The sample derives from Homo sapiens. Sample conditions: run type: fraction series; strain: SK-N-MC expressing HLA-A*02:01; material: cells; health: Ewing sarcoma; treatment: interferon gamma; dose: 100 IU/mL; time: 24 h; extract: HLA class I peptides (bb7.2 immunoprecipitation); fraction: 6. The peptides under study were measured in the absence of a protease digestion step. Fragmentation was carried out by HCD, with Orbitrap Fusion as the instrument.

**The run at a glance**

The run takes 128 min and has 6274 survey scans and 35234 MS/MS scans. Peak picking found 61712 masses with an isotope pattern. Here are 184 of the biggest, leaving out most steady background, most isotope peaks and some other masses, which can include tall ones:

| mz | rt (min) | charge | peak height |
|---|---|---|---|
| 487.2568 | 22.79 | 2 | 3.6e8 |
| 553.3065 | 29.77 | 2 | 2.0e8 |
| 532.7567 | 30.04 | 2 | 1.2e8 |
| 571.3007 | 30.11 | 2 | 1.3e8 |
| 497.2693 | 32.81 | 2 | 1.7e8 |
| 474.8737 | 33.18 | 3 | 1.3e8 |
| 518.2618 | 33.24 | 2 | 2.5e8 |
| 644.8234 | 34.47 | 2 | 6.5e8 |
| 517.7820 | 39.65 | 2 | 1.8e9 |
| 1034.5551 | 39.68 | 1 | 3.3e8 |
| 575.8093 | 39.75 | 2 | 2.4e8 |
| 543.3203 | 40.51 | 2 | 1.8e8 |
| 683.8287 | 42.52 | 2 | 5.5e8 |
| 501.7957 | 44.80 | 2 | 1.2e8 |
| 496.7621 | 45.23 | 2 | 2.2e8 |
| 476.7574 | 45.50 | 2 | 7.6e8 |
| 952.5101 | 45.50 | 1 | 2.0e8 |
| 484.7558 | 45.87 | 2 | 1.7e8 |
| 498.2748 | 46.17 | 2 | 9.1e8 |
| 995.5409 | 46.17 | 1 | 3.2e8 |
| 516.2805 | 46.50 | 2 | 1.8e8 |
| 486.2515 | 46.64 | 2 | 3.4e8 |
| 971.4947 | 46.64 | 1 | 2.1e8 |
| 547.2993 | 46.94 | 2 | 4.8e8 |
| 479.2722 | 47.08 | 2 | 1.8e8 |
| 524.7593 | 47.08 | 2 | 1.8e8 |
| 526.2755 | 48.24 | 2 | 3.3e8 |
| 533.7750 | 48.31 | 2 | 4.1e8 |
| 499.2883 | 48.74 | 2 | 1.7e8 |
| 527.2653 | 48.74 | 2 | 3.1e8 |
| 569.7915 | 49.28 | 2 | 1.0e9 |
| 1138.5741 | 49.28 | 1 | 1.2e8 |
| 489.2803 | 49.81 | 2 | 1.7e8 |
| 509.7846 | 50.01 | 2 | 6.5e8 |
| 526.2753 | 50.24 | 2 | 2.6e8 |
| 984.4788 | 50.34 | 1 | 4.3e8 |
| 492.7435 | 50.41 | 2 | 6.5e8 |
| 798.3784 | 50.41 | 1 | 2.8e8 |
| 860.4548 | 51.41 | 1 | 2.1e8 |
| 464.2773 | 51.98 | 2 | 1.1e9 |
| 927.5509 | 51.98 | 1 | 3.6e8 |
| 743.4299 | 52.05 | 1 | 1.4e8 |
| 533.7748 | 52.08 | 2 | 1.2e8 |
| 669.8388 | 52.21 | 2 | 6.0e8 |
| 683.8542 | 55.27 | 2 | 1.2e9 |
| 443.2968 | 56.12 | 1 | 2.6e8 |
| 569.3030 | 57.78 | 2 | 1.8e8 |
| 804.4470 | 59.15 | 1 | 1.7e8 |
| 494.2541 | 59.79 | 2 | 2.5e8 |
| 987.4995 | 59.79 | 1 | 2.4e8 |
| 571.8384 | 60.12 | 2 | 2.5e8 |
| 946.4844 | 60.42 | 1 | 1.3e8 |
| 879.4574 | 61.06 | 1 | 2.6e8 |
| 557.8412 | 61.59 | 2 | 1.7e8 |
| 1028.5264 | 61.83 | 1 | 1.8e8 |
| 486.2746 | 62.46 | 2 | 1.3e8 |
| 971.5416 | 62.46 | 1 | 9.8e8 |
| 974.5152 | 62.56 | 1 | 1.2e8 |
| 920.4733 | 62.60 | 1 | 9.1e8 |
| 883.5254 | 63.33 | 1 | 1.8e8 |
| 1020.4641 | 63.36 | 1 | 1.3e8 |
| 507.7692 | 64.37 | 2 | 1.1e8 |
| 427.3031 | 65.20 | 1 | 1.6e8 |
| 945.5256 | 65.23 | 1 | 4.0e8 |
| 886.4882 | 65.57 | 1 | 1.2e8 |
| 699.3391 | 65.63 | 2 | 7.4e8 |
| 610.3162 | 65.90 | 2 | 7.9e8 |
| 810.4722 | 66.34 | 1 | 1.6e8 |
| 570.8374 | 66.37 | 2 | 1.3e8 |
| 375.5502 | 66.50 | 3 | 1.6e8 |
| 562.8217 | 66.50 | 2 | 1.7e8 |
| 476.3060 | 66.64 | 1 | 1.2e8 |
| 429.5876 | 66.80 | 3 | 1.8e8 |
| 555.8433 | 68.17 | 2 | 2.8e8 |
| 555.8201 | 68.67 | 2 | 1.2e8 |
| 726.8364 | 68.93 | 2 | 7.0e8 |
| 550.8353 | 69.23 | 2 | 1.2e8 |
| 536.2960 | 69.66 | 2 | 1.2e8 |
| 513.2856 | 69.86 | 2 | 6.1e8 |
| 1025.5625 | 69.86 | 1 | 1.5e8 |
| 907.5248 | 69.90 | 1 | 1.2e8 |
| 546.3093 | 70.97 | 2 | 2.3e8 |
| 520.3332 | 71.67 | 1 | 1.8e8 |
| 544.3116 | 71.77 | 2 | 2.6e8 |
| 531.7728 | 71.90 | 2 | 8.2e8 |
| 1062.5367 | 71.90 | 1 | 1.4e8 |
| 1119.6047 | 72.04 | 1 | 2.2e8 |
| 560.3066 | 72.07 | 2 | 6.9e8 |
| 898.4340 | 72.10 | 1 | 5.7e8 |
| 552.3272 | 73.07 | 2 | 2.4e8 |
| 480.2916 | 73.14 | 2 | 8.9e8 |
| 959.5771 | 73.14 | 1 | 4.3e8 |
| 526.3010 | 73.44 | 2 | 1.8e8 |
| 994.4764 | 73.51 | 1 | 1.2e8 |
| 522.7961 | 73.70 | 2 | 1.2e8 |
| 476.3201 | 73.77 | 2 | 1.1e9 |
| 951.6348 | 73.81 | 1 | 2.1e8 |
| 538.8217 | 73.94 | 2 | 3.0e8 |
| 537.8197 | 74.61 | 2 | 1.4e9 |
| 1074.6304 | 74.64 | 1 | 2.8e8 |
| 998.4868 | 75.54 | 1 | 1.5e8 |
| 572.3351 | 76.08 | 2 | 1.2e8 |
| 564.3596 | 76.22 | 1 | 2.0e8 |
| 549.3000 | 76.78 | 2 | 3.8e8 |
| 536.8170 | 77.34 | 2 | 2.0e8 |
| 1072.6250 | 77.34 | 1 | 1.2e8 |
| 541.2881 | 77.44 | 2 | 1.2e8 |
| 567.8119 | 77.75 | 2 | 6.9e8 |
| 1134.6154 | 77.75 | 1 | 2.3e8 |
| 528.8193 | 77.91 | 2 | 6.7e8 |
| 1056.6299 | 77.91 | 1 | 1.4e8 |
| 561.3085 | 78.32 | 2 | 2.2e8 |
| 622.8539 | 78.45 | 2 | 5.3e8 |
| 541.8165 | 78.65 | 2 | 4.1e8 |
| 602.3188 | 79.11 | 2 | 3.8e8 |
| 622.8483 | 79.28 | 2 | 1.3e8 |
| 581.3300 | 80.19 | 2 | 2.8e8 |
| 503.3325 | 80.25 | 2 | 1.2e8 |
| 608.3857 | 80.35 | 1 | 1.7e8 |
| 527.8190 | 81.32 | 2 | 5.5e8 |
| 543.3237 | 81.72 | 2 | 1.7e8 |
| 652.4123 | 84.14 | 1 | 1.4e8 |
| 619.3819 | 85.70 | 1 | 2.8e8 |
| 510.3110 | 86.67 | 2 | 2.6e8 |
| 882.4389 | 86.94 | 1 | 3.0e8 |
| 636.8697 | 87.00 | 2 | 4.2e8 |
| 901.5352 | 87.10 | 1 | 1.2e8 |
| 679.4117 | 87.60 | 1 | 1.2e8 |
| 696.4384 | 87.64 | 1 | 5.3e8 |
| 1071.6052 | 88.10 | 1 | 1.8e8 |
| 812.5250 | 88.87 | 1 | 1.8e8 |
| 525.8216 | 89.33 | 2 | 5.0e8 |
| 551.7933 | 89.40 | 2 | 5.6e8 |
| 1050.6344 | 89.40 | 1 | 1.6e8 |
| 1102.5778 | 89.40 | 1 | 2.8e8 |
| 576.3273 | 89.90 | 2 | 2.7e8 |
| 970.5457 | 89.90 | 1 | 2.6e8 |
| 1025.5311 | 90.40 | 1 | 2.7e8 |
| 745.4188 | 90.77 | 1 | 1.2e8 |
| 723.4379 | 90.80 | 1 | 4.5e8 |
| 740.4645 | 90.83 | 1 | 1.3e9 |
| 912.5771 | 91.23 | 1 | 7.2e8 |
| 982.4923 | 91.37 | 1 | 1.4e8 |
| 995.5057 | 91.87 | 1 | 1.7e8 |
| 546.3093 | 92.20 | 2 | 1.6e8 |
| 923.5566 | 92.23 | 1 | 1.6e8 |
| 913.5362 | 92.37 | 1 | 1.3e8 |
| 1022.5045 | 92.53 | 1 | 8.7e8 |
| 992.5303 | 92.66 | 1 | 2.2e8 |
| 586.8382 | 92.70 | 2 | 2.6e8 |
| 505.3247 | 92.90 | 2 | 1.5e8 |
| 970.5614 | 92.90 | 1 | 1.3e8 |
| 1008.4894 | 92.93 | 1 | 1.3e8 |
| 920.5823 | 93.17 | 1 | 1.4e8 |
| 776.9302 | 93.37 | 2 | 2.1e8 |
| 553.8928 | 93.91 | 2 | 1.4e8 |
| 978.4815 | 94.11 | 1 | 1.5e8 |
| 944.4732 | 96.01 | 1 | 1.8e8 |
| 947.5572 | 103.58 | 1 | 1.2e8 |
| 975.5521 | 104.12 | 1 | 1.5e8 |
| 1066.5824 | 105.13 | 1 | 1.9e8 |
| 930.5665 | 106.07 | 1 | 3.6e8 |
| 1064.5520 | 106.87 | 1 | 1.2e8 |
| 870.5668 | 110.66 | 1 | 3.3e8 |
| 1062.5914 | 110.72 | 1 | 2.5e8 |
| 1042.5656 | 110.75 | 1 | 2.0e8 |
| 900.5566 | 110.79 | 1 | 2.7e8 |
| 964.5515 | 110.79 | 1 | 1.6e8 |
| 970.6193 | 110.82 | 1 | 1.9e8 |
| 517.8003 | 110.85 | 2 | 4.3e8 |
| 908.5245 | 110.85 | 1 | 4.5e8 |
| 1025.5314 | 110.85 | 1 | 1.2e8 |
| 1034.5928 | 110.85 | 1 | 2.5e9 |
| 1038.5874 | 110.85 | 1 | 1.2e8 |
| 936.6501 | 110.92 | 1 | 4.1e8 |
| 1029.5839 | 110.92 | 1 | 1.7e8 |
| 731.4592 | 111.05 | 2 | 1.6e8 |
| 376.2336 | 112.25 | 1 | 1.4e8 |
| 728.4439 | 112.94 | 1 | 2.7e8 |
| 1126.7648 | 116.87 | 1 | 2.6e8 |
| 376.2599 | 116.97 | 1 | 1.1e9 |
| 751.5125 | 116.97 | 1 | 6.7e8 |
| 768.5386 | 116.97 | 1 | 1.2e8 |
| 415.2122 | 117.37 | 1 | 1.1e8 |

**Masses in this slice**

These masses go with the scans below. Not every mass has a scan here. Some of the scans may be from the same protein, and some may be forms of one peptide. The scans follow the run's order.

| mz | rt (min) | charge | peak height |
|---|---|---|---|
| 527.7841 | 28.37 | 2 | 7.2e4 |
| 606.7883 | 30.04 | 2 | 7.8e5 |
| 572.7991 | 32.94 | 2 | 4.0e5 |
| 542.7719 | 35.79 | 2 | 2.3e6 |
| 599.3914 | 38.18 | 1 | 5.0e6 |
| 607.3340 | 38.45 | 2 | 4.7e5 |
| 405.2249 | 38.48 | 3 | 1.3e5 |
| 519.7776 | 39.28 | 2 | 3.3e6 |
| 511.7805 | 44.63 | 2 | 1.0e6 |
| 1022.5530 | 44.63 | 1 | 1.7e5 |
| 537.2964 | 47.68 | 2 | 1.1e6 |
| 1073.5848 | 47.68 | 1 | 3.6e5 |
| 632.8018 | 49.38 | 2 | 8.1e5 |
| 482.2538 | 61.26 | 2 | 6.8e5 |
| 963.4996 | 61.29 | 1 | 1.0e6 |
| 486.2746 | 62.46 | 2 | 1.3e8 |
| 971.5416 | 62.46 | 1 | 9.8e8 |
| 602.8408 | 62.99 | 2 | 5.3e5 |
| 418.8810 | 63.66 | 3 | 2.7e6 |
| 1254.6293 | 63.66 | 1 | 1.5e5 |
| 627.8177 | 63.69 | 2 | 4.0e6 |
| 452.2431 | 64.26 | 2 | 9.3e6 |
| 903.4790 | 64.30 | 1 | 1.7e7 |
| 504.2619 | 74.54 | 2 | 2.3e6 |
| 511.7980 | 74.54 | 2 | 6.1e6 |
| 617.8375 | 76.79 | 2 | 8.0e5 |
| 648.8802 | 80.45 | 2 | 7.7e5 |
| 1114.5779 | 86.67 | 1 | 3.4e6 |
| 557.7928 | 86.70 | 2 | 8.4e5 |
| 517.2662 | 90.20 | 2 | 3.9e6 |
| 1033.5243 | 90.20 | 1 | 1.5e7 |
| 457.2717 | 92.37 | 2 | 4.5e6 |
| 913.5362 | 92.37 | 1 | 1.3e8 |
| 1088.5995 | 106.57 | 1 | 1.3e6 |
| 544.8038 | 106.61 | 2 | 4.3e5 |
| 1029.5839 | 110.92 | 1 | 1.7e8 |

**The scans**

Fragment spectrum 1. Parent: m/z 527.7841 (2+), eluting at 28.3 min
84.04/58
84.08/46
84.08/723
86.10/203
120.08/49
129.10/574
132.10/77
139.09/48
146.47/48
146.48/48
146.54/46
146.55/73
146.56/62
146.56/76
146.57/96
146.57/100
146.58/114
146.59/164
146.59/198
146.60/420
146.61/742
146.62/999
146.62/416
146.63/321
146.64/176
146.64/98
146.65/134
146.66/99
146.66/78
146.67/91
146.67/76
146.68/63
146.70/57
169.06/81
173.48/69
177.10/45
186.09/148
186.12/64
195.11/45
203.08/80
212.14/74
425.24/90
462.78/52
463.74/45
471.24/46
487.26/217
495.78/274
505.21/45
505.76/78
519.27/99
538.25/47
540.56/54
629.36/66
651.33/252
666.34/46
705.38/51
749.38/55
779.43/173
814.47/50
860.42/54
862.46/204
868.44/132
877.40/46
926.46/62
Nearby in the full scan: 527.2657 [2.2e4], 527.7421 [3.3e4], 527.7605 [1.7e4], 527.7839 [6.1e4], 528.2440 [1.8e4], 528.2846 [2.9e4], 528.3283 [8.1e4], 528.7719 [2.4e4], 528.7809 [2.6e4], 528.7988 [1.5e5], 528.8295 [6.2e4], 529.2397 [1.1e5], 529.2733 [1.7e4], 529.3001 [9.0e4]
Peak identities: 132.10 y(1), 538.25 y(5), 651.33 y(6), 779.43 y(7), 926.46 y(8), 463.74 y(8)^2+, 862.46 y(8)-CH4SO, 212.14 b(2)-CH4SO, 495.78 p-CH4SO^2+, 519.27 p-NH3^2+, 84.08 imm K-NH3, 86.10 imm L/I, 120.08 imm F
Top candidate: KM[+15.9949]KISDFGL 80%

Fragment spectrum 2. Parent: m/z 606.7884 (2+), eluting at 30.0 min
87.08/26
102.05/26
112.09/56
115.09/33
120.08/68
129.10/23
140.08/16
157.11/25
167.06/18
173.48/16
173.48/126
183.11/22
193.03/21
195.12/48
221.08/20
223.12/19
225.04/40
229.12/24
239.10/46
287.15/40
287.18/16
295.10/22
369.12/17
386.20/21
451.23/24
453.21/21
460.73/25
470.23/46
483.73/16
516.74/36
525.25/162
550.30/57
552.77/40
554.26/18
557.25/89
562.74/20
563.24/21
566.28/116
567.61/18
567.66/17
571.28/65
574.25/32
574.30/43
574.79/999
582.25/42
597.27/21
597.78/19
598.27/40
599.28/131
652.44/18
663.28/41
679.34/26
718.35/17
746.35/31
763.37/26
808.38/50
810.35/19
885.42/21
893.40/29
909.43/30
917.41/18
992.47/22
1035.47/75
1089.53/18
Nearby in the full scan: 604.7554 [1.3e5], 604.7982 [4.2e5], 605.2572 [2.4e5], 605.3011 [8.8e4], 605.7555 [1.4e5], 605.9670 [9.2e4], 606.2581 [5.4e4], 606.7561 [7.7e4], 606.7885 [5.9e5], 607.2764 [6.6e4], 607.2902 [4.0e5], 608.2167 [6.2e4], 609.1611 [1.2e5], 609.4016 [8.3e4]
Peak identities: 550.30 y(4), 679.34 y(5), 808.38 y(6), 909.43 y(7), 663.28 b(5), 810.35 b(6), 483.73 b(7)^2+, 229.12 y(2)-H2O, 386.20 y(3)-NH3, 992.47 y(8)-CH4SO, 470.23 b(4)-CH4SO, 599.28 b(5)-CH4SO, 746.35 b(6)-CH4SO, 574.79 p-CH4SO^2+, 597.78 p-H2O^2+, 598.27 p-NH3^2+, 102.05 imm E, 112.09 imm R-NH3, 120.08 imm F
Top candidate: RM[+15.9949]TEEFREV 90%

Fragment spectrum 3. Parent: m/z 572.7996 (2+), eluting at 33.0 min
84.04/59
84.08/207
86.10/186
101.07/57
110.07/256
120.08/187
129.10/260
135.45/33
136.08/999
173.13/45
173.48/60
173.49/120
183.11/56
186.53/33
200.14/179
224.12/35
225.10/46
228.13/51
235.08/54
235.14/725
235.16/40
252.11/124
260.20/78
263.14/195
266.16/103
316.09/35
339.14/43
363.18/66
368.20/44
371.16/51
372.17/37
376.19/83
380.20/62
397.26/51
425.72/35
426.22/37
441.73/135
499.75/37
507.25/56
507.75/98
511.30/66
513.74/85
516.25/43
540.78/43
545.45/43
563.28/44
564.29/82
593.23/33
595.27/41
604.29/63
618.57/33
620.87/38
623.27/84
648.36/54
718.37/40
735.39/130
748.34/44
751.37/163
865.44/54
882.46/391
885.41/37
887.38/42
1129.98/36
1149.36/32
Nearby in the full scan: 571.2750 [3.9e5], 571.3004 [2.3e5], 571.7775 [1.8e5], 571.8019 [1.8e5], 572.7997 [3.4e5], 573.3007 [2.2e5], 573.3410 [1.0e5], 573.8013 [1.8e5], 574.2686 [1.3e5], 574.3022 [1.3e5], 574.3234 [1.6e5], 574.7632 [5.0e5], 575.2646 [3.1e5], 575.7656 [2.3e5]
Peak identities: 260.20 y(2), 397.26 y(3), 511.30 y(4), 648.36 y(5), 735.39 y(6), 368.20 y(6)^2+, 882.46 y(7), 441.73 y(7)^2+, 263.14 b(2), 748.34 b(6), 885.41 b(7), 507.25 b(8)^2+, 718.37 y(6)-NH3, 865.44 y(7)-NH3, 235.14 a(2), 564.29 p-NH3^2+, 224.12 int HN-CO, 225.10 int SH, 252.11 int HN, 266.16 int HK, 339.14 int SHN, 372.17 int FSH, 380.20 int NHK, 84.08 imm K-NH3, 86.10 imm L/I, 110.07 imm H, 120.08 imm F, 136.08 imm Y
Top candidate: YVFSHNHKL 99%

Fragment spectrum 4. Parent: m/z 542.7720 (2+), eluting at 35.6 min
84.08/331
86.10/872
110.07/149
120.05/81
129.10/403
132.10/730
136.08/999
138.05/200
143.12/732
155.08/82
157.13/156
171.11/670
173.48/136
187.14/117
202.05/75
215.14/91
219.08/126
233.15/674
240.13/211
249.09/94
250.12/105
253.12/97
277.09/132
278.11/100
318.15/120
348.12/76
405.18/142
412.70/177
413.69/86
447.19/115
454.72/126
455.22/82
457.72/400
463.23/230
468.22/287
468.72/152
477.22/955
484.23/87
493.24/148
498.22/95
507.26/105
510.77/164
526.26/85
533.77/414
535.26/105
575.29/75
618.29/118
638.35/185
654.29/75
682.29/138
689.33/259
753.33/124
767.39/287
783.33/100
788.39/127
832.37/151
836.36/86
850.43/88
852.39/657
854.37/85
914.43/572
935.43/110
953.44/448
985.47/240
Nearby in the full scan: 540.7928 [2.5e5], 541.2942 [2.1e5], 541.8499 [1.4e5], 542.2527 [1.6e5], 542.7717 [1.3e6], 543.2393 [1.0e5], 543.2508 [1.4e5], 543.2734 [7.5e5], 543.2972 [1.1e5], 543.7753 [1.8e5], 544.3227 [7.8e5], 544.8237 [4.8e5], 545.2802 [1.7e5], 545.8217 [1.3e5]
Peak identities: 132.10 y(1), 233.15 y(2), 638.35 y(5), 767.39 y(6), 914.43 y(7), 457.72 y(7)^2+, 985.47 y(8), 493.24 y(8)^2+, 171.11 b(2), 318.15 b(3), 447.19 b(4), 575.29 b(5), 689.33 b(6), 852.39 b(7), 953.44 b(8), 477.22 b(8)^2+, 215.14 y(2)-H2O, 850.43 y(7)-CH4SO, 788.39 b(7)-CH4SO, 935.43 b(8)-H2O, 468.22 b(8)-H2O^2+, 468.72 b(8)-NH3^2+, 143.12 a(2), 510.77 p-CH4SO^2+, 533.77 p-H2O^2+, 219.08 int AM[+15.9949], 249.09 int M[+15.9949]E-CO, 250.12 int NY-CO, 277.09 int M[+15.9949]E, 278.11 int NY, 348.12 int AM[+15.9949]E, 405.18 int M[+15.9949]EK, 507.26 int KNYT, 535.26 int EKNY, 84.08 imm K-NH3, 86.10 imm L/I, 136.08 imm Y
Top candidate: VAM[+15.9949]EKNYTL 99%

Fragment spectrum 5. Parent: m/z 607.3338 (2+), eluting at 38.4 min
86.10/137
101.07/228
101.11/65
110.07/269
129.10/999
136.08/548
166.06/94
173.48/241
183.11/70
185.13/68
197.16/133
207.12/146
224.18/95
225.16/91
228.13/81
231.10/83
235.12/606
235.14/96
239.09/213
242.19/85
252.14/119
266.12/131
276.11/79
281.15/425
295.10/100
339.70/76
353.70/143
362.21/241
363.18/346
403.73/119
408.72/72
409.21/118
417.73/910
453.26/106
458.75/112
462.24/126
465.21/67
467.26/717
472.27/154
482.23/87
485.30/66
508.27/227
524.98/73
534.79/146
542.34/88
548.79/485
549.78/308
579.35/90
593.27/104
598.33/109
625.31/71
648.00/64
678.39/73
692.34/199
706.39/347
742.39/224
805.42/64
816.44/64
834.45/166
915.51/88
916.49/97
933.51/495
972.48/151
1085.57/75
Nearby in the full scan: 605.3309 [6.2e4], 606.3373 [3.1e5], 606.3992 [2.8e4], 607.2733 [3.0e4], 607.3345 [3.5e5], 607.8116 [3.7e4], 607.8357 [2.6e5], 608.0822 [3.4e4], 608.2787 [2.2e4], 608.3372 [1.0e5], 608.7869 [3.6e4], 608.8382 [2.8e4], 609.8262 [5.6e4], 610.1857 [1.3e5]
Peak identities: 281.15 y(2), 508.27 y(4), 742.39 y(6), 972.48 y(8), 1085.57 y(9), 242.19 b(2), 472.27 b(4), 706.39 b(6), 353.70 b(6)^2+, 834.45 b(7), 417.73 b(7)^2+, 933.51 b(8), 467.26 b(8)^2+, 548.79 b(9)^2+, 224.18 b(2)-H2O, 225.16 b(2)-NH3, 816.44 b(7)-H2O, 408.72 b(7)-H2O^2+, 409.21 b(7)-NH3^2+, 915.51 b(8)-H2O, 916.49 b(8)-NH3, 458.75 b(8)-NH3^2+, 101.11 a(1), 678.39 a(6), 598.33 p-H2O^2+, 207.12 int PH-CO, 228.13 int QV, 231.10 int TE, 235.12 int PH, 266.12 int HQ, 363.18 int PHQ, 462.24 int PHQV, 465.21 int TEPH, 625.31 int PHQVY, 86.10 imm L/I, 101.07 imm Q, 110.07 imm H, 136.08 imm Y
Top candidate: KLTEPHQVYV 99%

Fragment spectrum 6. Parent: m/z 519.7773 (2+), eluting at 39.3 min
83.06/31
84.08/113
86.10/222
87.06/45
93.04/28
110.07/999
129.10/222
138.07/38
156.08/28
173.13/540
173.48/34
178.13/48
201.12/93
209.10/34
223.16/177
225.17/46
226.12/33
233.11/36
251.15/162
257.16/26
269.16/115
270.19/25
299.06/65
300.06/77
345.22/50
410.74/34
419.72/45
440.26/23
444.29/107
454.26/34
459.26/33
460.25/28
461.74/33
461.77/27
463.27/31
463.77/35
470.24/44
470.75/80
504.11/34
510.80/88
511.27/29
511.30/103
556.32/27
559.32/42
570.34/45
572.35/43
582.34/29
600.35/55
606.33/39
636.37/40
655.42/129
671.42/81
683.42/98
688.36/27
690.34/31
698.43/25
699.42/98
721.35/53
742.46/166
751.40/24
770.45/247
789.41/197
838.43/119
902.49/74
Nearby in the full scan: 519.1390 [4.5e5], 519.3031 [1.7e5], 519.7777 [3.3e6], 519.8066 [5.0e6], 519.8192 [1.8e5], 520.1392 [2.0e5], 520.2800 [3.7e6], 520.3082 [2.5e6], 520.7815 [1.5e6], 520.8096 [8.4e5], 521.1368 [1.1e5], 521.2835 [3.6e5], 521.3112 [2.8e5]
Peak identities: 233.11 y(2), 636.37 y(5), 751.40 y(6), 838.43 y(7), 419.72 y(7)^2+, 201.12 b(2), 789.41 b(7)-NH3, 173.13 a(2), 459.26 int SDKK, 84.08 imm K-NH3, 86.10 imm L/I
Top candidate: SLSDKKFDV 98%

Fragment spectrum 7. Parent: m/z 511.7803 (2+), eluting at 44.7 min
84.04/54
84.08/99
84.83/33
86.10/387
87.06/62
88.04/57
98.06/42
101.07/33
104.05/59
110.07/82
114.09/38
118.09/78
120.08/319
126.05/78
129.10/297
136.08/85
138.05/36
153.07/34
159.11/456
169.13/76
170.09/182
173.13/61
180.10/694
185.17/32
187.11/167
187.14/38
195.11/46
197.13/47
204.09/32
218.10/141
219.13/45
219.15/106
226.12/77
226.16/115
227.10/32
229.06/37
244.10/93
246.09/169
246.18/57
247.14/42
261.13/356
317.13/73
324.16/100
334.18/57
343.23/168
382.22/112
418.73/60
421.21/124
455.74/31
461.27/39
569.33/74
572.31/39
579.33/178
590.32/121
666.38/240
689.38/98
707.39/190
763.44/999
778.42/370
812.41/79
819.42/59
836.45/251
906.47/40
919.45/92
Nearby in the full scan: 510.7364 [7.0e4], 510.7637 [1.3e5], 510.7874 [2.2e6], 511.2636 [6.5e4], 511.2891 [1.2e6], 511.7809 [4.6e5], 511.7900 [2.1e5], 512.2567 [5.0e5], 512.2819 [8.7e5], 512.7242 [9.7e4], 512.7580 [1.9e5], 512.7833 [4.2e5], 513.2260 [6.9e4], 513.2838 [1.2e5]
Peak identities: 118.09 y(1), 246.18 y(2), 461.27 y(4), 590.32 y(5), 689.38 y(6), 836.45 y(7), 418.73 y(7)^2+, 187.11 b(2), 334.18 b(3), 572.31 y(5)-H2O, 159.11 a(2), 84.04 imm E-H2O, 84.08 imm K-NH3, 87.06 imm N, 120.08 imm F
Top candidate: SVFVETNKV 99%
Likely also present: NMAQGFRTV/2 at m/z 512.26, with 219.13 y(2), 246.09 b(2), 317.13 b(3), 579.33 y(5), 707.39 y(6), 778.42 y(7)

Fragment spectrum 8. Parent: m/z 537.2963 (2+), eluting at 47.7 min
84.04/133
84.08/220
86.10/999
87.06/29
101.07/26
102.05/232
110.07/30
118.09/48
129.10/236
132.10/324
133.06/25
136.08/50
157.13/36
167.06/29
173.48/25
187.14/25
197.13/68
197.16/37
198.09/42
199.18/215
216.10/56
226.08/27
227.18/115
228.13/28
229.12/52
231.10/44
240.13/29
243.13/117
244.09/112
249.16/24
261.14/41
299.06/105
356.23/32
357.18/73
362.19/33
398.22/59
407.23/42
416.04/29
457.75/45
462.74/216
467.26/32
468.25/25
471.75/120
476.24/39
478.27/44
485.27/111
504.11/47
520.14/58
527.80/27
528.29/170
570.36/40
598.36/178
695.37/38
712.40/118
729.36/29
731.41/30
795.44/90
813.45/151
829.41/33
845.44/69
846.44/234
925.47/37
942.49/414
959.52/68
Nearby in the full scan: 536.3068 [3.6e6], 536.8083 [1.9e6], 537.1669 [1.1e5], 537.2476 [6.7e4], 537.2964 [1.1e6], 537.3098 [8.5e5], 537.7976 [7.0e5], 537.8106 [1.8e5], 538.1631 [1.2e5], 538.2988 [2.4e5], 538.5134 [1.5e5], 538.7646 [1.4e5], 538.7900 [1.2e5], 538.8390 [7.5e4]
Peak identities: 132.10 y(1), 261.14 y(2), 362.19 y(3), 476.24 y(4), 356.23 b(3), 485.27 b(4), 598.36 b(5), 712.40 b(6), 813.45 b(7), 407.23 b(7)^2+, 942.49 b(8), 471.75 b(8)^2+, 243.13 y(2)-H2O, 467.26 b(4)-H2O, 468.25 b(4)-NH3, 695.37 b(6)-NH3, 795.44 b(7)-H2O, 398.22 b(7)-H2O^2+, 925.47 b(8)-NH3, 462.74 b(8)-H2O^2+, 570.36 a(5), 528.29 p-H2O^2+, 198.09 int NT-H2O, 216.10 int NT, 226.08 int NE-H2O, 228.13 int IN, 231.10 int TE, 244.09 int NE, 357.18 int INE, 84.04 imm E-H2O, 84.08 imm K-NH3, 86.10 imm L/I, 87.06 imm N, 102.05 imm E
Top candidate: KINEINTEI 99%

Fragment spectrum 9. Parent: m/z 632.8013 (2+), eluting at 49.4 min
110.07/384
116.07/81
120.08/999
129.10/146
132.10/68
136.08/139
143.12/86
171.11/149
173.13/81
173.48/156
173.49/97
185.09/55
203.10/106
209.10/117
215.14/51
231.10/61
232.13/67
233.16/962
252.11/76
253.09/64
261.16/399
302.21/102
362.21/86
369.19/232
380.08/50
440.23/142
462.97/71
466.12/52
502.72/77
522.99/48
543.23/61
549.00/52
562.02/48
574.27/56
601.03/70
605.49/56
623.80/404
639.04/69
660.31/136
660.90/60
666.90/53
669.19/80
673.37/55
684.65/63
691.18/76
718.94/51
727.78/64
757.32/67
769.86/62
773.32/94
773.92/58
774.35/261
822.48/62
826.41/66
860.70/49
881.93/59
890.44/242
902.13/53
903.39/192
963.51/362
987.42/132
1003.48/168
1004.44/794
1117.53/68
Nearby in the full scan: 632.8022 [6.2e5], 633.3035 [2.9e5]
Peak identities: 232.13 y(2), 369.19 y(3), 440.23 y(4), 660.31 y(6), 774.35 y(7), 903.39 y(8), 1004.44 y(9), 502.72 y(9)^2+, 1117.53 y(10), 261.16 b(2), 362.21 b(3), 574.27 b(10)^2+, 757.32 y(7)-NH3, 987.42 y(9)-NH3, 233.16 a(2), 623.80 p-H2O^2+, 203.10 int TE-CO, 209.10 int AH, 215.14 int LT, 231.10 int TE, 252.11 int HN, 110.07 imm H, 120.08 imm F, 136.08 imm Y
Top candidate: FLTENGYAHNV 99%

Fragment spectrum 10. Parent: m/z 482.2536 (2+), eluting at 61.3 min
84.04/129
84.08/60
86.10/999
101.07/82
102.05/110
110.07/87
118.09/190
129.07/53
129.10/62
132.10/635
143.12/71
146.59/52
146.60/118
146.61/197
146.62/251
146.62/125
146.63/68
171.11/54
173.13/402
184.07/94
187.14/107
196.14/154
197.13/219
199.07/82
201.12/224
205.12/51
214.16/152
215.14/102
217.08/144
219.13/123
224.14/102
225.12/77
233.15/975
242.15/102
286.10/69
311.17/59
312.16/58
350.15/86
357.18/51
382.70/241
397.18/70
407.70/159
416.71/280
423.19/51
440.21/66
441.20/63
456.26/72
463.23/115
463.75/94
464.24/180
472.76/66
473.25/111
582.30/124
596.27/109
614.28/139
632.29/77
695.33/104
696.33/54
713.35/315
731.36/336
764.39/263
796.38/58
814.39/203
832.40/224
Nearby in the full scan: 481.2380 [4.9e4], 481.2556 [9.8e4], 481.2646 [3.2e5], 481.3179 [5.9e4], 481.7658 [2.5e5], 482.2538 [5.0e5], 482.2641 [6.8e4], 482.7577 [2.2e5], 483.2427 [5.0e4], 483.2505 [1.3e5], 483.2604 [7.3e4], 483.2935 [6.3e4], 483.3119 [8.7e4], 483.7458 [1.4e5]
Peak identities: 132.10 y(1), 233.15 y(2), 242.15 b(2), 632.29 b(6), 731.36 b(7), 832.40 b(8), 215.14 y(2)-H2O, 224.14 b(2)-H2O, 225.12 b(2)-NH3, 311.17 b(3)-H2O, 312.16 b(3)-NH3, 440.21 b(4)-H2O, 441.20 b(4)-NH3, 614.28 b(6)-H2O, 713.35 b(7)-H2O, 814.39 b(8)-H2O, 101.07 a(1), 214.16 a(2), 473.25 p-H2O^2+, 173.13 int LS-CO, 199.07 int SE-H2O, 201.12 int LS, 217.08 int SE, 84.04 imm E-H2O, 86.10 imm L/I, 102.05 imm E
Top candidate: QLSESSVTL 99%

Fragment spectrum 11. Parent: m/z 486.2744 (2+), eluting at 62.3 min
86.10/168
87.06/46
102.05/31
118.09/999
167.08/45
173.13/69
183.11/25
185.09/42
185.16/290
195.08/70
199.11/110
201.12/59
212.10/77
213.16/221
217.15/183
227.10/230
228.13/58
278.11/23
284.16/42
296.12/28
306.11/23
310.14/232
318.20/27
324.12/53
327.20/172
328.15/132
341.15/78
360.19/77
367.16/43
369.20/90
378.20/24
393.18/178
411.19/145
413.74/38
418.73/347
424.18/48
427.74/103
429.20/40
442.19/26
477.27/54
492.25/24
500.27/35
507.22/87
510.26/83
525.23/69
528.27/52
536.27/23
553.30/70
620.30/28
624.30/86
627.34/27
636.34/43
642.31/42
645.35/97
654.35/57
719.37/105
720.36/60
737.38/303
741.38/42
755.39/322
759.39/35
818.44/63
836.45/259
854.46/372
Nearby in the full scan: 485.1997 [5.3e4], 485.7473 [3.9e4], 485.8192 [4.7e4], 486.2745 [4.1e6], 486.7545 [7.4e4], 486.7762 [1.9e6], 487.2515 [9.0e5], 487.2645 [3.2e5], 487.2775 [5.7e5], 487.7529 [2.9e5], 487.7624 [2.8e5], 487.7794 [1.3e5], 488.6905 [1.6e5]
Peak identities: 118.09 y(1), 217.15 y(2), 318.20 y(3), 645.35 y(6), 759.39 y(7), 213.16 b(2), 327.20 b(3), 553.30 b(5), 654.35 b(6), 755.39 b(7), 854.46 b(8), 627.34 y(6)-H2O, 741.38 y(7)-H2O, 536.27 b(5)-NH3, 636.34 b(6)-H2O, 737.38 b(7)-H2O, 836.45 b(8)-H2O, 185.16 a(2), 477.27 p-H2O^2+, 173.13 int TV-CO, 183.11 int TV-H2O, 199.11 int PE-CO, 201.12 int TV, 212.10 int NP, 227.10 int PE, 228.13 int LN, 310.14 int PET-H2O, 328.15 int PET, 341.15 int NPE, 429.20 int PETT, 442.19 int NPET, 528.27 int PETTV, 86.10 imm L/I, 87.06 imm N, 102.05 imm E
Top candidate: VLNPETTVV 99%

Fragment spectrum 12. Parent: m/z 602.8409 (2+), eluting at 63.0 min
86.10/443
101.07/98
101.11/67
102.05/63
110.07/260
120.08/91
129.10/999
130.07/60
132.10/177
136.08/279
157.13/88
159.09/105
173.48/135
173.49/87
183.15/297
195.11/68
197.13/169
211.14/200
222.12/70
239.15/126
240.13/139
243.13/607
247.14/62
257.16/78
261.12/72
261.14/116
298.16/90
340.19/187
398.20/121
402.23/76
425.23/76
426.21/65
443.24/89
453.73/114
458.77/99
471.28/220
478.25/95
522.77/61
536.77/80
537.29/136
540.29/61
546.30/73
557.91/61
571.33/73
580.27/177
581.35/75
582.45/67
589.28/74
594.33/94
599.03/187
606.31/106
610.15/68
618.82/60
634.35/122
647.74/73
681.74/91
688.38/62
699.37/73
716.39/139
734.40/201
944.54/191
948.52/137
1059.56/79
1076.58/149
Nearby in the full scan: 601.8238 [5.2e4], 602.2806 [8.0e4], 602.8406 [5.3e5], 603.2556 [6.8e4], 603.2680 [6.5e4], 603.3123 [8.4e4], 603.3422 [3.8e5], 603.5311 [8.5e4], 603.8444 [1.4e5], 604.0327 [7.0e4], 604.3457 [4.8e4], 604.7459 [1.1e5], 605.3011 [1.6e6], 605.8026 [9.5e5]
Peak identities: 132.10 y(1), 261.14 y(2), 471.28 y(4), 634.35 y(5), 948.52 y(7), 1076.58 y(8), 257.16 b(2), 443.24 b(3), 571.33 b(4), 734.40 b(5), 944.54 b(7), 537.29 b(8)^2+, 243.13 y(2)-H2O, 1059.56 y(8)-NH3, 239.15 b(2)-H2O, 240.13 b(2)-NH3, 425.23 b(3)-H2O, 426.21 b(3)-NH3, 716.39 b(5)-H2O, 101.11 a(1), 594.33 p-NH3^2+, 183.15 int PI-CO, 211.14 int PI, 261.12 int YP, 340.19 int PIE, 478.25 int WKY, 606.31 int QWKY, 86.10 imm L/I, 101.07 imm Q, 102.05 imm E, 136.08 imm Y, 159.09 imm W
Top candidate: KQWKYPIEL 99%

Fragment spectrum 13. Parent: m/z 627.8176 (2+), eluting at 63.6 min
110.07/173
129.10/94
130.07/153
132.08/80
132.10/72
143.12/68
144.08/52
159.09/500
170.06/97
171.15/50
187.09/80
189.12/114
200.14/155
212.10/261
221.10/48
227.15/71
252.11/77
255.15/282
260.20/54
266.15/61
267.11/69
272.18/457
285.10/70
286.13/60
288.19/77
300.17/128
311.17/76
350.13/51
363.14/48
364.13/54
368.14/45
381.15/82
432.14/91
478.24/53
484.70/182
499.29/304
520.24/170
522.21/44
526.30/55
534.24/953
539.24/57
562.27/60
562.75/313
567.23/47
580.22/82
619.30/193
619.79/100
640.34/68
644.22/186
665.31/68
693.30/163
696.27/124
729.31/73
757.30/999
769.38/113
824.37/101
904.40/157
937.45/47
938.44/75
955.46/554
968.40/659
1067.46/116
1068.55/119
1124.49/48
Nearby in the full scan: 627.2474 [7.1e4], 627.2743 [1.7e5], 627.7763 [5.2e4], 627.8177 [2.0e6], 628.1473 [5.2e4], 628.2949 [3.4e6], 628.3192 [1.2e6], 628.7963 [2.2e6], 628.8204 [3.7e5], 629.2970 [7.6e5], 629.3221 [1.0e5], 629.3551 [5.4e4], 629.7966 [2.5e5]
Peak identities: 132.10 y(1), 260.20 y(2), 526.30 y(4), 640.34 y(5), 769.38 y(6), 955.46 y(7), 478.24 y(7)^2+, 1068.55 y(8), 300.17 b(2), 562.27 b(8)^2+, 937.45 y(7)-H2O, 938.44 y(7)-NH3, 272.18 a(2), 619.30 p-NH3^2+, 363.14 int ENH-H2O, 381.15 int ENH, 567.23 int WENH, 110.07 imm H, 159.09 imm W
Top candidate: WLWENHEKL 99%

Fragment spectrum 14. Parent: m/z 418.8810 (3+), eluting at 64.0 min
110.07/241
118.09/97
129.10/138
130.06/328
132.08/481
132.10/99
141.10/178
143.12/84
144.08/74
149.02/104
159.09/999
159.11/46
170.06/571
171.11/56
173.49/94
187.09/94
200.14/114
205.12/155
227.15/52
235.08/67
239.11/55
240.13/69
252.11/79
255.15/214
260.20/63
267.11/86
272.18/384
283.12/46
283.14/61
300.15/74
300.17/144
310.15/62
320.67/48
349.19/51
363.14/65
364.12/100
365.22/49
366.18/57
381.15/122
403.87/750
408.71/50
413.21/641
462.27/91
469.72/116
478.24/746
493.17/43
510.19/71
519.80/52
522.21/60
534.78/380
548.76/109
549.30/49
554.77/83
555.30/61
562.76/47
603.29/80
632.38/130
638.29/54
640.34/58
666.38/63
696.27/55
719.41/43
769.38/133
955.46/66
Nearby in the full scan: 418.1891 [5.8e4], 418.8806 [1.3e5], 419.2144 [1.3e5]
Same neutral mass as scan 13, in a different charge state and at about the same time. Shared peaks include that scan's b(2), y(1), y(2), y(5), y(6), y(7) and y(7)^2+.
Peak identities: 132.10 y(1), 260.20 y(2), 640.34 y(5), 320.67 y(5)^2+, 769.38 y(6), 955.46 y(7), 478.24 y(7)^2+, 534.78 y(8)^2+, 300.17 b(2), 469.72 y(7)-NH3^2+, 272.18 a(2), 413.21 p-NH3^3+, 239.11 int HE-CO, 252.11 int NH, 267.11 int HE, 363.14 int ENH-H2O, 381.15 int ENH, 510.19 int ENHE, 110.07 imm H, 159.09 imm W
Top candidate: WLWENHEKL 99%

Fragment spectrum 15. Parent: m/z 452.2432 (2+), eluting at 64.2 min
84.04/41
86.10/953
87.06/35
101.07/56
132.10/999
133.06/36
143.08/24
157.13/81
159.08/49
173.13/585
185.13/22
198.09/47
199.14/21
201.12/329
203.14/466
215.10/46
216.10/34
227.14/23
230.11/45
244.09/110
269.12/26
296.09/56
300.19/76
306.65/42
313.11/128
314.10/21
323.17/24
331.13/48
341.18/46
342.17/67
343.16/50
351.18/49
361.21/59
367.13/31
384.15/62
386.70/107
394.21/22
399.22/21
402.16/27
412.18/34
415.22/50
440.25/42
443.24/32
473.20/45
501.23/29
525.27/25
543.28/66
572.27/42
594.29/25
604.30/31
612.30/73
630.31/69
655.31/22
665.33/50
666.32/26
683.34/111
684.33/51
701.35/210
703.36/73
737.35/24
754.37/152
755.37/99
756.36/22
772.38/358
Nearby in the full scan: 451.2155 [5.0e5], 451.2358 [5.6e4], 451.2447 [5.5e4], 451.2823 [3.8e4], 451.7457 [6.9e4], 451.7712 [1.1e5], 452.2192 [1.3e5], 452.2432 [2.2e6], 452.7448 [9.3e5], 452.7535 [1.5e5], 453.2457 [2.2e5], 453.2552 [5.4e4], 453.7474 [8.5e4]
Peak identities: 132.10 y(1), 203.14 y(2), 361.21 y(4), 604.30 y(6), 703.36 y(7), 201.12 b(2), 300.19 b(3), 415.22 b(4), 543.28 b(5), 630.31 b(6), 701.35 b(7), 772.38 b(8), 185.13 y(2)-H2O, 525.27 b(5)-H2O, 612.30 b(6)-H2O, 683.34 b(7)-H2O, 754.37 b(8)-H2O, 173.13 a(2), 443.24 p-H2O^2+, 143.08 int AA, 159.08 int SA, 198.09 int QS-H2O, 215.10 int VD, 216.10 int QS, 230.11 int SAA, 244.09 int DQ, 313.11 int DQS-H2O, 331.13 int DQS, 343.16 int VDQ, 402.16 int DQSA, 84.04 imm Q-NH3, 86.10 imm L/I, 101.07 imm Q
Top candidate: SLVDQSAAL 99%

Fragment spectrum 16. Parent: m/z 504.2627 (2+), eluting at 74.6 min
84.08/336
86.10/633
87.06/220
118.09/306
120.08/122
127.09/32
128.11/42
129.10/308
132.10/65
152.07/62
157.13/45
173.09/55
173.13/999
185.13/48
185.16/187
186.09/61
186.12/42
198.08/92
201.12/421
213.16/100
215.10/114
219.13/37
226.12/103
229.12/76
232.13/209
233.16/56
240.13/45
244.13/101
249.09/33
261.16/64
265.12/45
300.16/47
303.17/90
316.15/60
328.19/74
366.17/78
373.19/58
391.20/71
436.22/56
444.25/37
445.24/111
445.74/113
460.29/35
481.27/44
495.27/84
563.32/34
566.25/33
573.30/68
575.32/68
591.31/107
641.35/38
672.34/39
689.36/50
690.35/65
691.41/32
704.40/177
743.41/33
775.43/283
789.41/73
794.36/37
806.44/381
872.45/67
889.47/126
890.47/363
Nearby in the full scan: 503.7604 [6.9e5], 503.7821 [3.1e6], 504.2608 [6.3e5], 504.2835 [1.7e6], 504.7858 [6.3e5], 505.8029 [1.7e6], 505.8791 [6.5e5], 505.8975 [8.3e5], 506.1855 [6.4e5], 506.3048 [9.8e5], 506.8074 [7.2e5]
Peak identities: none
Top candidate: no peptide assigned
Seems to contain ions of: SLDKFLANV/2 at m/z 503.78, with 118.09 y(1), 201.12 b(2), 232.13 y(2), 303.17 y(3), 316.15 b(3), 444.25 b(4), 563.32 y(5), 591.31 b(5), 691.41 y(6), 704.40 b(6), 775.43 b(7), 806.44 y(7), 889.47 b(8)

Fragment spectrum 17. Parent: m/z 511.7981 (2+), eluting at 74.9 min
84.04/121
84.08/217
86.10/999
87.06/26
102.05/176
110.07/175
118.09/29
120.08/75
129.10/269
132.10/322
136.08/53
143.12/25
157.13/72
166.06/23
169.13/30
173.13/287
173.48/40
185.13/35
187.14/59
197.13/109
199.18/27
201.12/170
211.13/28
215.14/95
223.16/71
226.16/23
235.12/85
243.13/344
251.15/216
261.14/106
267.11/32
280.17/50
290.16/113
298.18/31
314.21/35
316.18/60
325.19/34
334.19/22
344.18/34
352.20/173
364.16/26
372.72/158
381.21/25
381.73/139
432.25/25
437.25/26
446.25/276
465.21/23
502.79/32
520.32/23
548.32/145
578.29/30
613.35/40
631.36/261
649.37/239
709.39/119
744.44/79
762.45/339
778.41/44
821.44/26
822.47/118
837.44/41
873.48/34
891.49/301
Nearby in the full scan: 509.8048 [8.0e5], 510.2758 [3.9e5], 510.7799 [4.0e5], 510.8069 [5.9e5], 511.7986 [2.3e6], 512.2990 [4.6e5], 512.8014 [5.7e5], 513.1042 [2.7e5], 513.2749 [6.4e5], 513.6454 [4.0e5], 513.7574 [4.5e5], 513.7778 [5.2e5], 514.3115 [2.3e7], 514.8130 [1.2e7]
Peak identities: 132.10 y(1), 261.14 y(2), 251.15 b(2), 352.20 b(3), 548.32 b(5), 649.37 b(6), 325.19 b(6)^2+, 762.45 b(7), 381.73 b(7)^2+, 891.49 b(8), 446.25 b(8)^2+, 243.13 y(2)-H2O, 334.19 b(3)-H2O, 631.36 b(6)-H2O, 316.18 b(6)-H2O^2+, 744.44 b(7)-H2O, 372.72 b(7)-H2O^2+, 873.48 b(8)-H2O, 437.25 b(8)-H2O^2+, 223.16 a(2), 520.32 a(5), 502.79 p-H2O^2+, 169.13 int PV-CO, 173.13 int VT-CO, 187.14 int LT-CO, 197.13 int PV, 201.12 int VT, 215.14 int LT, 280.17 int TPV-H2O, 298.18 int TPV, 314.21 int VTL, 344.18 int TLE, 84.04 imm E-H2O, 86.10 imm L/I, 102.05 imm E, 110.07 imm H
Top candidate: HLTPVTLEL 90%

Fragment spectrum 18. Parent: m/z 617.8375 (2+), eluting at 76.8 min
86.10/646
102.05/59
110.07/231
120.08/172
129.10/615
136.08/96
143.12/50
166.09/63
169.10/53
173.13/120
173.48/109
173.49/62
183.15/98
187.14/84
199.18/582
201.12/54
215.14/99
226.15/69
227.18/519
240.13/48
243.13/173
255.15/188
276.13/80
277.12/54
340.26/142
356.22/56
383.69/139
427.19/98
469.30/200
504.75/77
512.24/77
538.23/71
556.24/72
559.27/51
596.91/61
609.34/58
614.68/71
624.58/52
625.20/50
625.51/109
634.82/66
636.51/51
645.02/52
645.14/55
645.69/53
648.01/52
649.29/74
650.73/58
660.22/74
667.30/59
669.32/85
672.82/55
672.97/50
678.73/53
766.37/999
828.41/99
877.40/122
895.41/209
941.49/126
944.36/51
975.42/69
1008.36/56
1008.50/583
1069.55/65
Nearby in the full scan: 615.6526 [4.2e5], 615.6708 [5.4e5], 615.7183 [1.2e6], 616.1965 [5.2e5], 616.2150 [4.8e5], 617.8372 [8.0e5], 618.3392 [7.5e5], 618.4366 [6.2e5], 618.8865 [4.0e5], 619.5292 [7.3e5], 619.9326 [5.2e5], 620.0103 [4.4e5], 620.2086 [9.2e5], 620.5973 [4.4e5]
Peak identities: 255.15 y(2), 427.19 y(4), 556.24 y(5), 669.32 y(6), 766.37 y(7), 383.69 y(7)^2+, 895.41 y(8), 1008.50 y(9), 504.75 y(9)^2+, 227.18 b(2), 340.26 b(3), 469.30 b(4), 538.23 y(5)-H2O, 877.40 y(8)-H2O, 199.18 a(2), 215.14 int LE-CO, 243.13 int LE, 356.22 int LLE, 512.24 int PLEGD, 649.29 int PLEGDH, 86.10 imm L/I, 102.05 imm E, 110.07 imm H
Top candidate: LLLEPLEGDHV 99%

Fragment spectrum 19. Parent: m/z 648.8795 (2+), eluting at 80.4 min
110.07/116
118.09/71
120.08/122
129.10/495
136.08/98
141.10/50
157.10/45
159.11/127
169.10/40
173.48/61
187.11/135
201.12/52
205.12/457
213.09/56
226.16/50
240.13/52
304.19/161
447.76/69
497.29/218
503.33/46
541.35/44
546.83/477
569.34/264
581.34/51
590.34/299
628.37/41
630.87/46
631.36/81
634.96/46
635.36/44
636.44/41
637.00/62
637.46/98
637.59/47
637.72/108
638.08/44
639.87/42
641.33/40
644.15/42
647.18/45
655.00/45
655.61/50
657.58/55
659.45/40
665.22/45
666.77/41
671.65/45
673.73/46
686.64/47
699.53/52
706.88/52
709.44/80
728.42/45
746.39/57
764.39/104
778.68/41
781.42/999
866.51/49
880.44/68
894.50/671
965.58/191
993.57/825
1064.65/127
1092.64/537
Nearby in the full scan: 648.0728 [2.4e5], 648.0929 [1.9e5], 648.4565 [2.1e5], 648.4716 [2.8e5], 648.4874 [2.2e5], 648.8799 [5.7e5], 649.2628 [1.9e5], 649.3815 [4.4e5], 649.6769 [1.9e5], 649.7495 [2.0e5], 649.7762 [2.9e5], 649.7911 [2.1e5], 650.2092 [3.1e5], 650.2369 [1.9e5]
Peak identities: 118.09 y(1), 205.12 y(2), 304.19 y(3), 728.42 y(7), 569.34 b(5), 781.42 b(7), 894.50 b(8), 447.76 b(8)^2+, 993.57 b(9), 497.29 b(9)^2+, 1092.64 b(10), 546.83 b(10)^2+, 590.34 b(11)^2+, 187.11 y(2)-H2O, 764.39 b(7)-NH3, 581.34 b(11)-H2O^2+, 541.35 a(5), 866.51 a(8), 965.58 a(9), 1064.65 a(10), 639.87 p-H2O^2+, 213.09 int PD
Top candidate: RLIGEPDLVVSV 99%

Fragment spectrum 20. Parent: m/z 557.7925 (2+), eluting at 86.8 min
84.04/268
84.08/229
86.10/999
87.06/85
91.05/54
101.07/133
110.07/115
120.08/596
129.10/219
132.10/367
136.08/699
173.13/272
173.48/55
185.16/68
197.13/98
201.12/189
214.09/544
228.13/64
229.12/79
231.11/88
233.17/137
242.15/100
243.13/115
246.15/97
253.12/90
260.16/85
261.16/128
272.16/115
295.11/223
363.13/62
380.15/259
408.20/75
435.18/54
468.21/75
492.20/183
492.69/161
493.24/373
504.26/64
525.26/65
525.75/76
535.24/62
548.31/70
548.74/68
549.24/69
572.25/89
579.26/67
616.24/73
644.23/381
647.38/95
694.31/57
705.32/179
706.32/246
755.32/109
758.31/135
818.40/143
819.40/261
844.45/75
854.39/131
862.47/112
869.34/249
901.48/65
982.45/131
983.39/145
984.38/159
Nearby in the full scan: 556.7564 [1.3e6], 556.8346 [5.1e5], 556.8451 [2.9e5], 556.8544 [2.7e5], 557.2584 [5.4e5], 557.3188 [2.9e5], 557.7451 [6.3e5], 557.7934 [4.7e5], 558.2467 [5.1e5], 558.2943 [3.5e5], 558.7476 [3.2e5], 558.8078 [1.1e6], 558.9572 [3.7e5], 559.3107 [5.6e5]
Peak identities: 253.12 y(2), 468.21 y(4), 201.12 b(2), 272.16 b(3), 548.31 b(5), 647.38 b(6), 862.47 b(8), 844.45 b(8)-H2O, 173.13 a(2), 86.10 imm L/I, 87.06 imm N, 136.08 imm Y
Top candidate: SLAYLVNTYA 99%

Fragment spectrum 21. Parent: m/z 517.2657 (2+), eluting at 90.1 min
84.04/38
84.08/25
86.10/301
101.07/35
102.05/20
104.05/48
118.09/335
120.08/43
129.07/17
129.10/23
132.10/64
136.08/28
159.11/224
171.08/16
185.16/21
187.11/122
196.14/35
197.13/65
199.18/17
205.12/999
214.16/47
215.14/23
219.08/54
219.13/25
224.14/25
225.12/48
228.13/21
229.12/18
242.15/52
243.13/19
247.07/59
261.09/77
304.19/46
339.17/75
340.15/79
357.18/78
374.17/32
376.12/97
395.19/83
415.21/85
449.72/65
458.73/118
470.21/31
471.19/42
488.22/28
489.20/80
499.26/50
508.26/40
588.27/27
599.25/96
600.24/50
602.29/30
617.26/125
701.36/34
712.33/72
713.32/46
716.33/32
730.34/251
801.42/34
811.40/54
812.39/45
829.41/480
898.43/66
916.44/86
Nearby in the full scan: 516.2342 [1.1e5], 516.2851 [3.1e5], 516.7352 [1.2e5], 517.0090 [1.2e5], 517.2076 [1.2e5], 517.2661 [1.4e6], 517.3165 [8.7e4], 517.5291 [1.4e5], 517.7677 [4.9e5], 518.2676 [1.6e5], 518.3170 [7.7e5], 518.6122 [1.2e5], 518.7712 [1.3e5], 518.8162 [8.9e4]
Peak identities: 118.09 y(1), 205.12 y(2), 304.19 y(3), 242.15 b(2), 357.18 b(3), 488.22 b(4), 617.26 b(5), 730.34 b(6), 829.41 b(7), 916.44 b(8), 187.11 y(2)-H2O, 224.14 b(2)-H2O, 225.12 b(2)-NH3, 339.17 b(3)-H2O, 340.15 b(3)-NH3, 470.21 b(4)-H2O, 471.19 b(4)-NH3, 599.25 b(5)-H2O, 600.24 b(5)-NH3, 712.33 b(6)-H2O, 713.32 b(6)-NH3, 811.40 b(7)-H2O, 812.39 b(7)-NH3, 898.43 b(8)-H2O, 101.07 a(1), 214.16 a(2), 801.42 a(7), 508.26 p-H2O^2+, 215.14 int EL-CO, 219.08 int DM-CO, 229.12 int LD, 243.13 int EL, 247.07 int DM, 261.09 int ME, 374.17 int MEL, 376.12 int DME, 489.20 int LDME, 84.04 imm E-H2O, 86.10 imm L/I, 102.05 imm E, 104.05 imm M
Top candidate: QLDMELVSV 99%

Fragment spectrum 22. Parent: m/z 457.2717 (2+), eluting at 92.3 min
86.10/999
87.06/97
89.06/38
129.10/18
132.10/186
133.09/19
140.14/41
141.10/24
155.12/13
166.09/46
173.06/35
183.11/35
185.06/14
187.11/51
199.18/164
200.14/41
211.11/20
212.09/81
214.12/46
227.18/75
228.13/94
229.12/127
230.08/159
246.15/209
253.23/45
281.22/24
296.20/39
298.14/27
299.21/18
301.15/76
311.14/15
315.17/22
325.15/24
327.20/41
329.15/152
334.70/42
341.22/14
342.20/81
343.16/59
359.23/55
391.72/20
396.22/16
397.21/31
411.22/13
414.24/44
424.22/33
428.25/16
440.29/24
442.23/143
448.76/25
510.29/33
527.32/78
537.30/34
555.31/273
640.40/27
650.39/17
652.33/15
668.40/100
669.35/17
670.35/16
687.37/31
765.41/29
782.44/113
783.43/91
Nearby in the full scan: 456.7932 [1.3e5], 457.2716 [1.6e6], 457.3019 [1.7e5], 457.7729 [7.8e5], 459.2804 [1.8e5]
Peak identities: 132.10 y(1), 246.15 y(2), 359.23 y(3), 687.37 y(7), 227.18 b(2), 342.20 b(3), 555.31 b(6), 668.40 b(7), 782.44 b(8), 228.13 y(2)-H2O, 229.12 y(2)-NH3, 341.22 y(3)-H2O, 440.29 y(4)-H2O, 669.35 y(7)-H2O, 670.35 y(7)-NH3, 783.43 y(8)-NH3, 537.30 b(6)-H2O, 650.39 b(7)-H2O, 765.41 b(8)-NH3, 199.18 a(2), 527.32 a(6), 640.40 a(7), 448.76 p-NH3^2+, 173.06 int DG, 214.12 int GGV, 230.08 int DGG, 327.20 int VIN, 329.15 int DGGV, 343.16 int LDGG, 86.10 imm L/I, 87.06 imm N
Top candidate: LLDGGVINL 99%

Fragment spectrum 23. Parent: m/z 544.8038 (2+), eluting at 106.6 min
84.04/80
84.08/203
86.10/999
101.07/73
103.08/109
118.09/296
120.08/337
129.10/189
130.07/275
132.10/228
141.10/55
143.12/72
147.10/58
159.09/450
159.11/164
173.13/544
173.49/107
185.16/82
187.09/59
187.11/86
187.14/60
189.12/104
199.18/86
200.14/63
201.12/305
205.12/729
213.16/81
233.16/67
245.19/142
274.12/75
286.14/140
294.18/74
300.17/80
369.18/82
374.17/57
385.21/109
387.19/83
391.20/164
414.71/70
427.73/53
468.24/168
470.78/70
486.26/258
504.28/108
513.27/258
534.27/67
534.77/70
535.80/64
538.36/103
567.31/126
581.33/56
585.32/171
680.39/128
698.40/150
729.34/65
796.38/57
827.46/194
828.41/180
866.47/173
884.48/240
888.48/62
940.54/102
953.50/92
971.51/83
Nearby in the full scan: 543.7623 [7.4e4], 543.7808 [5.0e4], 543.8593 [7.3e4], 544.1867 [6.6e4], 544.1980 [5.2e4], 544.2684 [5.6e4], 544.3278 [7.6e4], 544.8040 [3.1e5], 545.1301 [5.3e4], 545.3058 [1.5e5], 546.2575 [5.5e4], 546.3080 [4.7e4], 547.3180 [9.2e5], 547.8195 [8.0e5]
Peak identities: 118.09 y(1), 205.12 y(2), 391.20 y(3), 504.28 y(4), 888.48 y(8), 201.12 b(2), 387.19 b(4), 486.26 b(5), 585.32 b(6), 698.40 b(7), 884.48 b(8), 971.51 b(9), 187.11 y(2)-H2O, 369.18 b(4)-H2O, 468.24 b(5)-H2O, 567.31 b(6)-H2O, 680.39 b(7)-H2O, 866.47 b(8)-H2O, 953.50 b(9)-H2O, 173.13 a(2), 535.80 p-H2O^2+, 185.16 int VL-CO, 213.16 int VL, 274.12 int WS, 286.14 int VAD, 300.17 int LW, 385.21 int VADV, 86.10 imm L/I, 159.09 imm W
Top candidate: TVADVVLWSV 99%

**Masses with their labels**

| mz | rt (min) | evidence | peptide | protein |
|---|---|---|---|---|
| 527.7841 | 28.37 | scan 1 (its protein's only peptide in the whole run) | KM[+15.9949]KISDFGL (uncertain) | RET, if the peptide is right (rests on one peptide) |
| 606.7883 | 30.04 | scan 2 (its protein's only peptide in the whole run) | RM[+15.9949]TEEFREV | RASGRP3 (rests on one peptide) |
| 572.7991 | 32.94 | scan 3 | YVFSHNHKL | ALDH3A2 |
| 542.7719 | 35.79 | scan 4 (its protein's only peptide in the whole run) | VAM[+15.9949]EKNYTL | CARMIL1 (rests on one peptide) |
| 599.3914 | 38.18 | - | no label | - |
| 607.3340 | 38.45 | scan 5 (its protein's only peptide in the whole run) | KLTEPHQVYV | ORC1 (rests on one peptide) |
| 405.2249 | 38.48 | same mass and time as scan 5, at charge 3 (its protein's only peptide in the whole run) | KLTEPHQVYV | ORC1 (rests on one peptide) |
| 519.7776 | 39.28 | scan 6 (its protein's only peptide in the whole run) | SLSDKKFDV | TNRC6B (rests on one peptide) |
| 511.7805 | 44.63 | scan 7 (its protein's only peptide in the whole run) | SVFVETNKV | PEX13 (rests on one peptide) |
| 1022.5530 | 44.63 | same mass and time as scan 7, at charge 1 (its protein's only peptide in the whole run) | SVFVETNKV | PEX13 (rests on one peptide) |
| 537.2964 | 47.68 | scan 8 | KINEINTEI | IFT81 |
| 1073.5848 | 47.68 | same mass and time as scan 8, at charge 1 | KINEINTEI | IFT81 |
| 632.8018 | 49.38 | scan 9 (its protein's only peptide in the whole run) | FLTENGYAHNV | NDC80 (rests on one peptide) |
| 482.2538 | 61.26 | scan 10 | QLSESSVTL | NOTCH2 |
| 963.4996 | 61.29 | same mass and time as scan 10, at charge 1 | QLSESSVTL | NOTCH2 |
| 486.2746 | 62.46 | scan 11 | VLNPETTVV | PAPSS1 |
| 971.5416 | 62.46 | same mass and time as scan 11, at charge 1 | VLNPETTVV | PAPSS1 |
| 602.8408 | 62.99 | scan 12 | KQWKYPIEL | MBD4 |
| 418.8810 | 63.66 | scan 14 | WLWENHEKL | MBD4 |
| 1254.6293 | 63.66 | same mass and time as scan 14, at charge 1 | WLWENHEKL | MBD4 |
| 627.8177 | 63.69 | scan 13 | WLWENHEKL | MBD4 |
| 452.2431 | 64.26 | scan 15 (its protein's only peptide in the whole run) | SLVDQSAAL | SIKE1 (rests on one peptide) |
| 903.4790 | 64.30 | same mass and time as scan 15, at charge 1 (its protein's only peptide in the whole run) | SLVDQSAAL | SIKE1 (rests on one peptide) |
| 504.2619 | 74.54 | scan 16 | no label | - |
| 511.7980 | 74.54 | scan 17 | HLTPVTLEL | ALDH3A2 (or a close relative) |
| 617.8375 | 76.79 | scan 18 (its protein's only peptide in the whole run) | LLLEPLEGDHV | TRIB2 (rests on one peptide) |
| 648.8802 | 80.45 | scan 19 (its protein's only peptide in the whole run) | RLIGEPDLVVSV | RMI1 (rests on one peptide) |
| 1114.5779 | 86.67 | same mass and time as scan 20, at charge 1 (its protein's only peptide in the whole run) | SLAYLVNTYA | MTCH2 (rests on one peptide) |
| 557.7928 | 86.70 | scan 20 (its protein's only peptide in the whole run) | SLAYLVNTYA | MTCH2 (rests on one peptide) |
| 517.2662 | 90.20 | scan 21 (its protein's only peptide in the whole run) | QLDMELVSV | RCOR1 (rests on one peptide) |
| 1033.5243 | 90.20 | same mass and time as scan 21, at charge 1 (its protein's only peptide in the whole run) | QLDMELVSV | RCOR1 (rests on one peptide) |
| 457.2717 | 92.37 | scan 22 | LLDGGVINL | PAPSS1 |
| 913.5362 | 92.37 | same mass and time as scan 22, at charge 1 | LLDGGVINL | PAPSS1 |
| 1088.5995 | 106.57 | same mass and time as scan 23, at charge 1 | TVADVVLWSV | AIMP2 |
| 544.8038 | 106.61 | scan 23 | TVADVVLWSV | AIMP2 |
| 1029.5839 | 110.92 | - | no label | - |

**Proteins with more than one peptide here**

- Scans 3 and 17: 2 peptides of Aldehyde dehydrogenase family 3 member A2 (ALDH3A2, P51648). These scans cover residues 200-208 and 362-370 of its 485 residues. 1 of the peptides could also come from a close relative.
- Scans 11 and 22: 2 peptides of Bifunctional 3'-phosphoadenosine 5'-phosphosulfate synthase 1 (PAPSS1, O43252). These scans cover residues 296-304 and 480-488 of its 624 residues.
- Scans 12, 13 and 14: 2 peptides of Methyl-CpG-binding domain protein 4 (MBD4, O95243). These scans cover residues 526-534 and 569-577 of its 580 residues.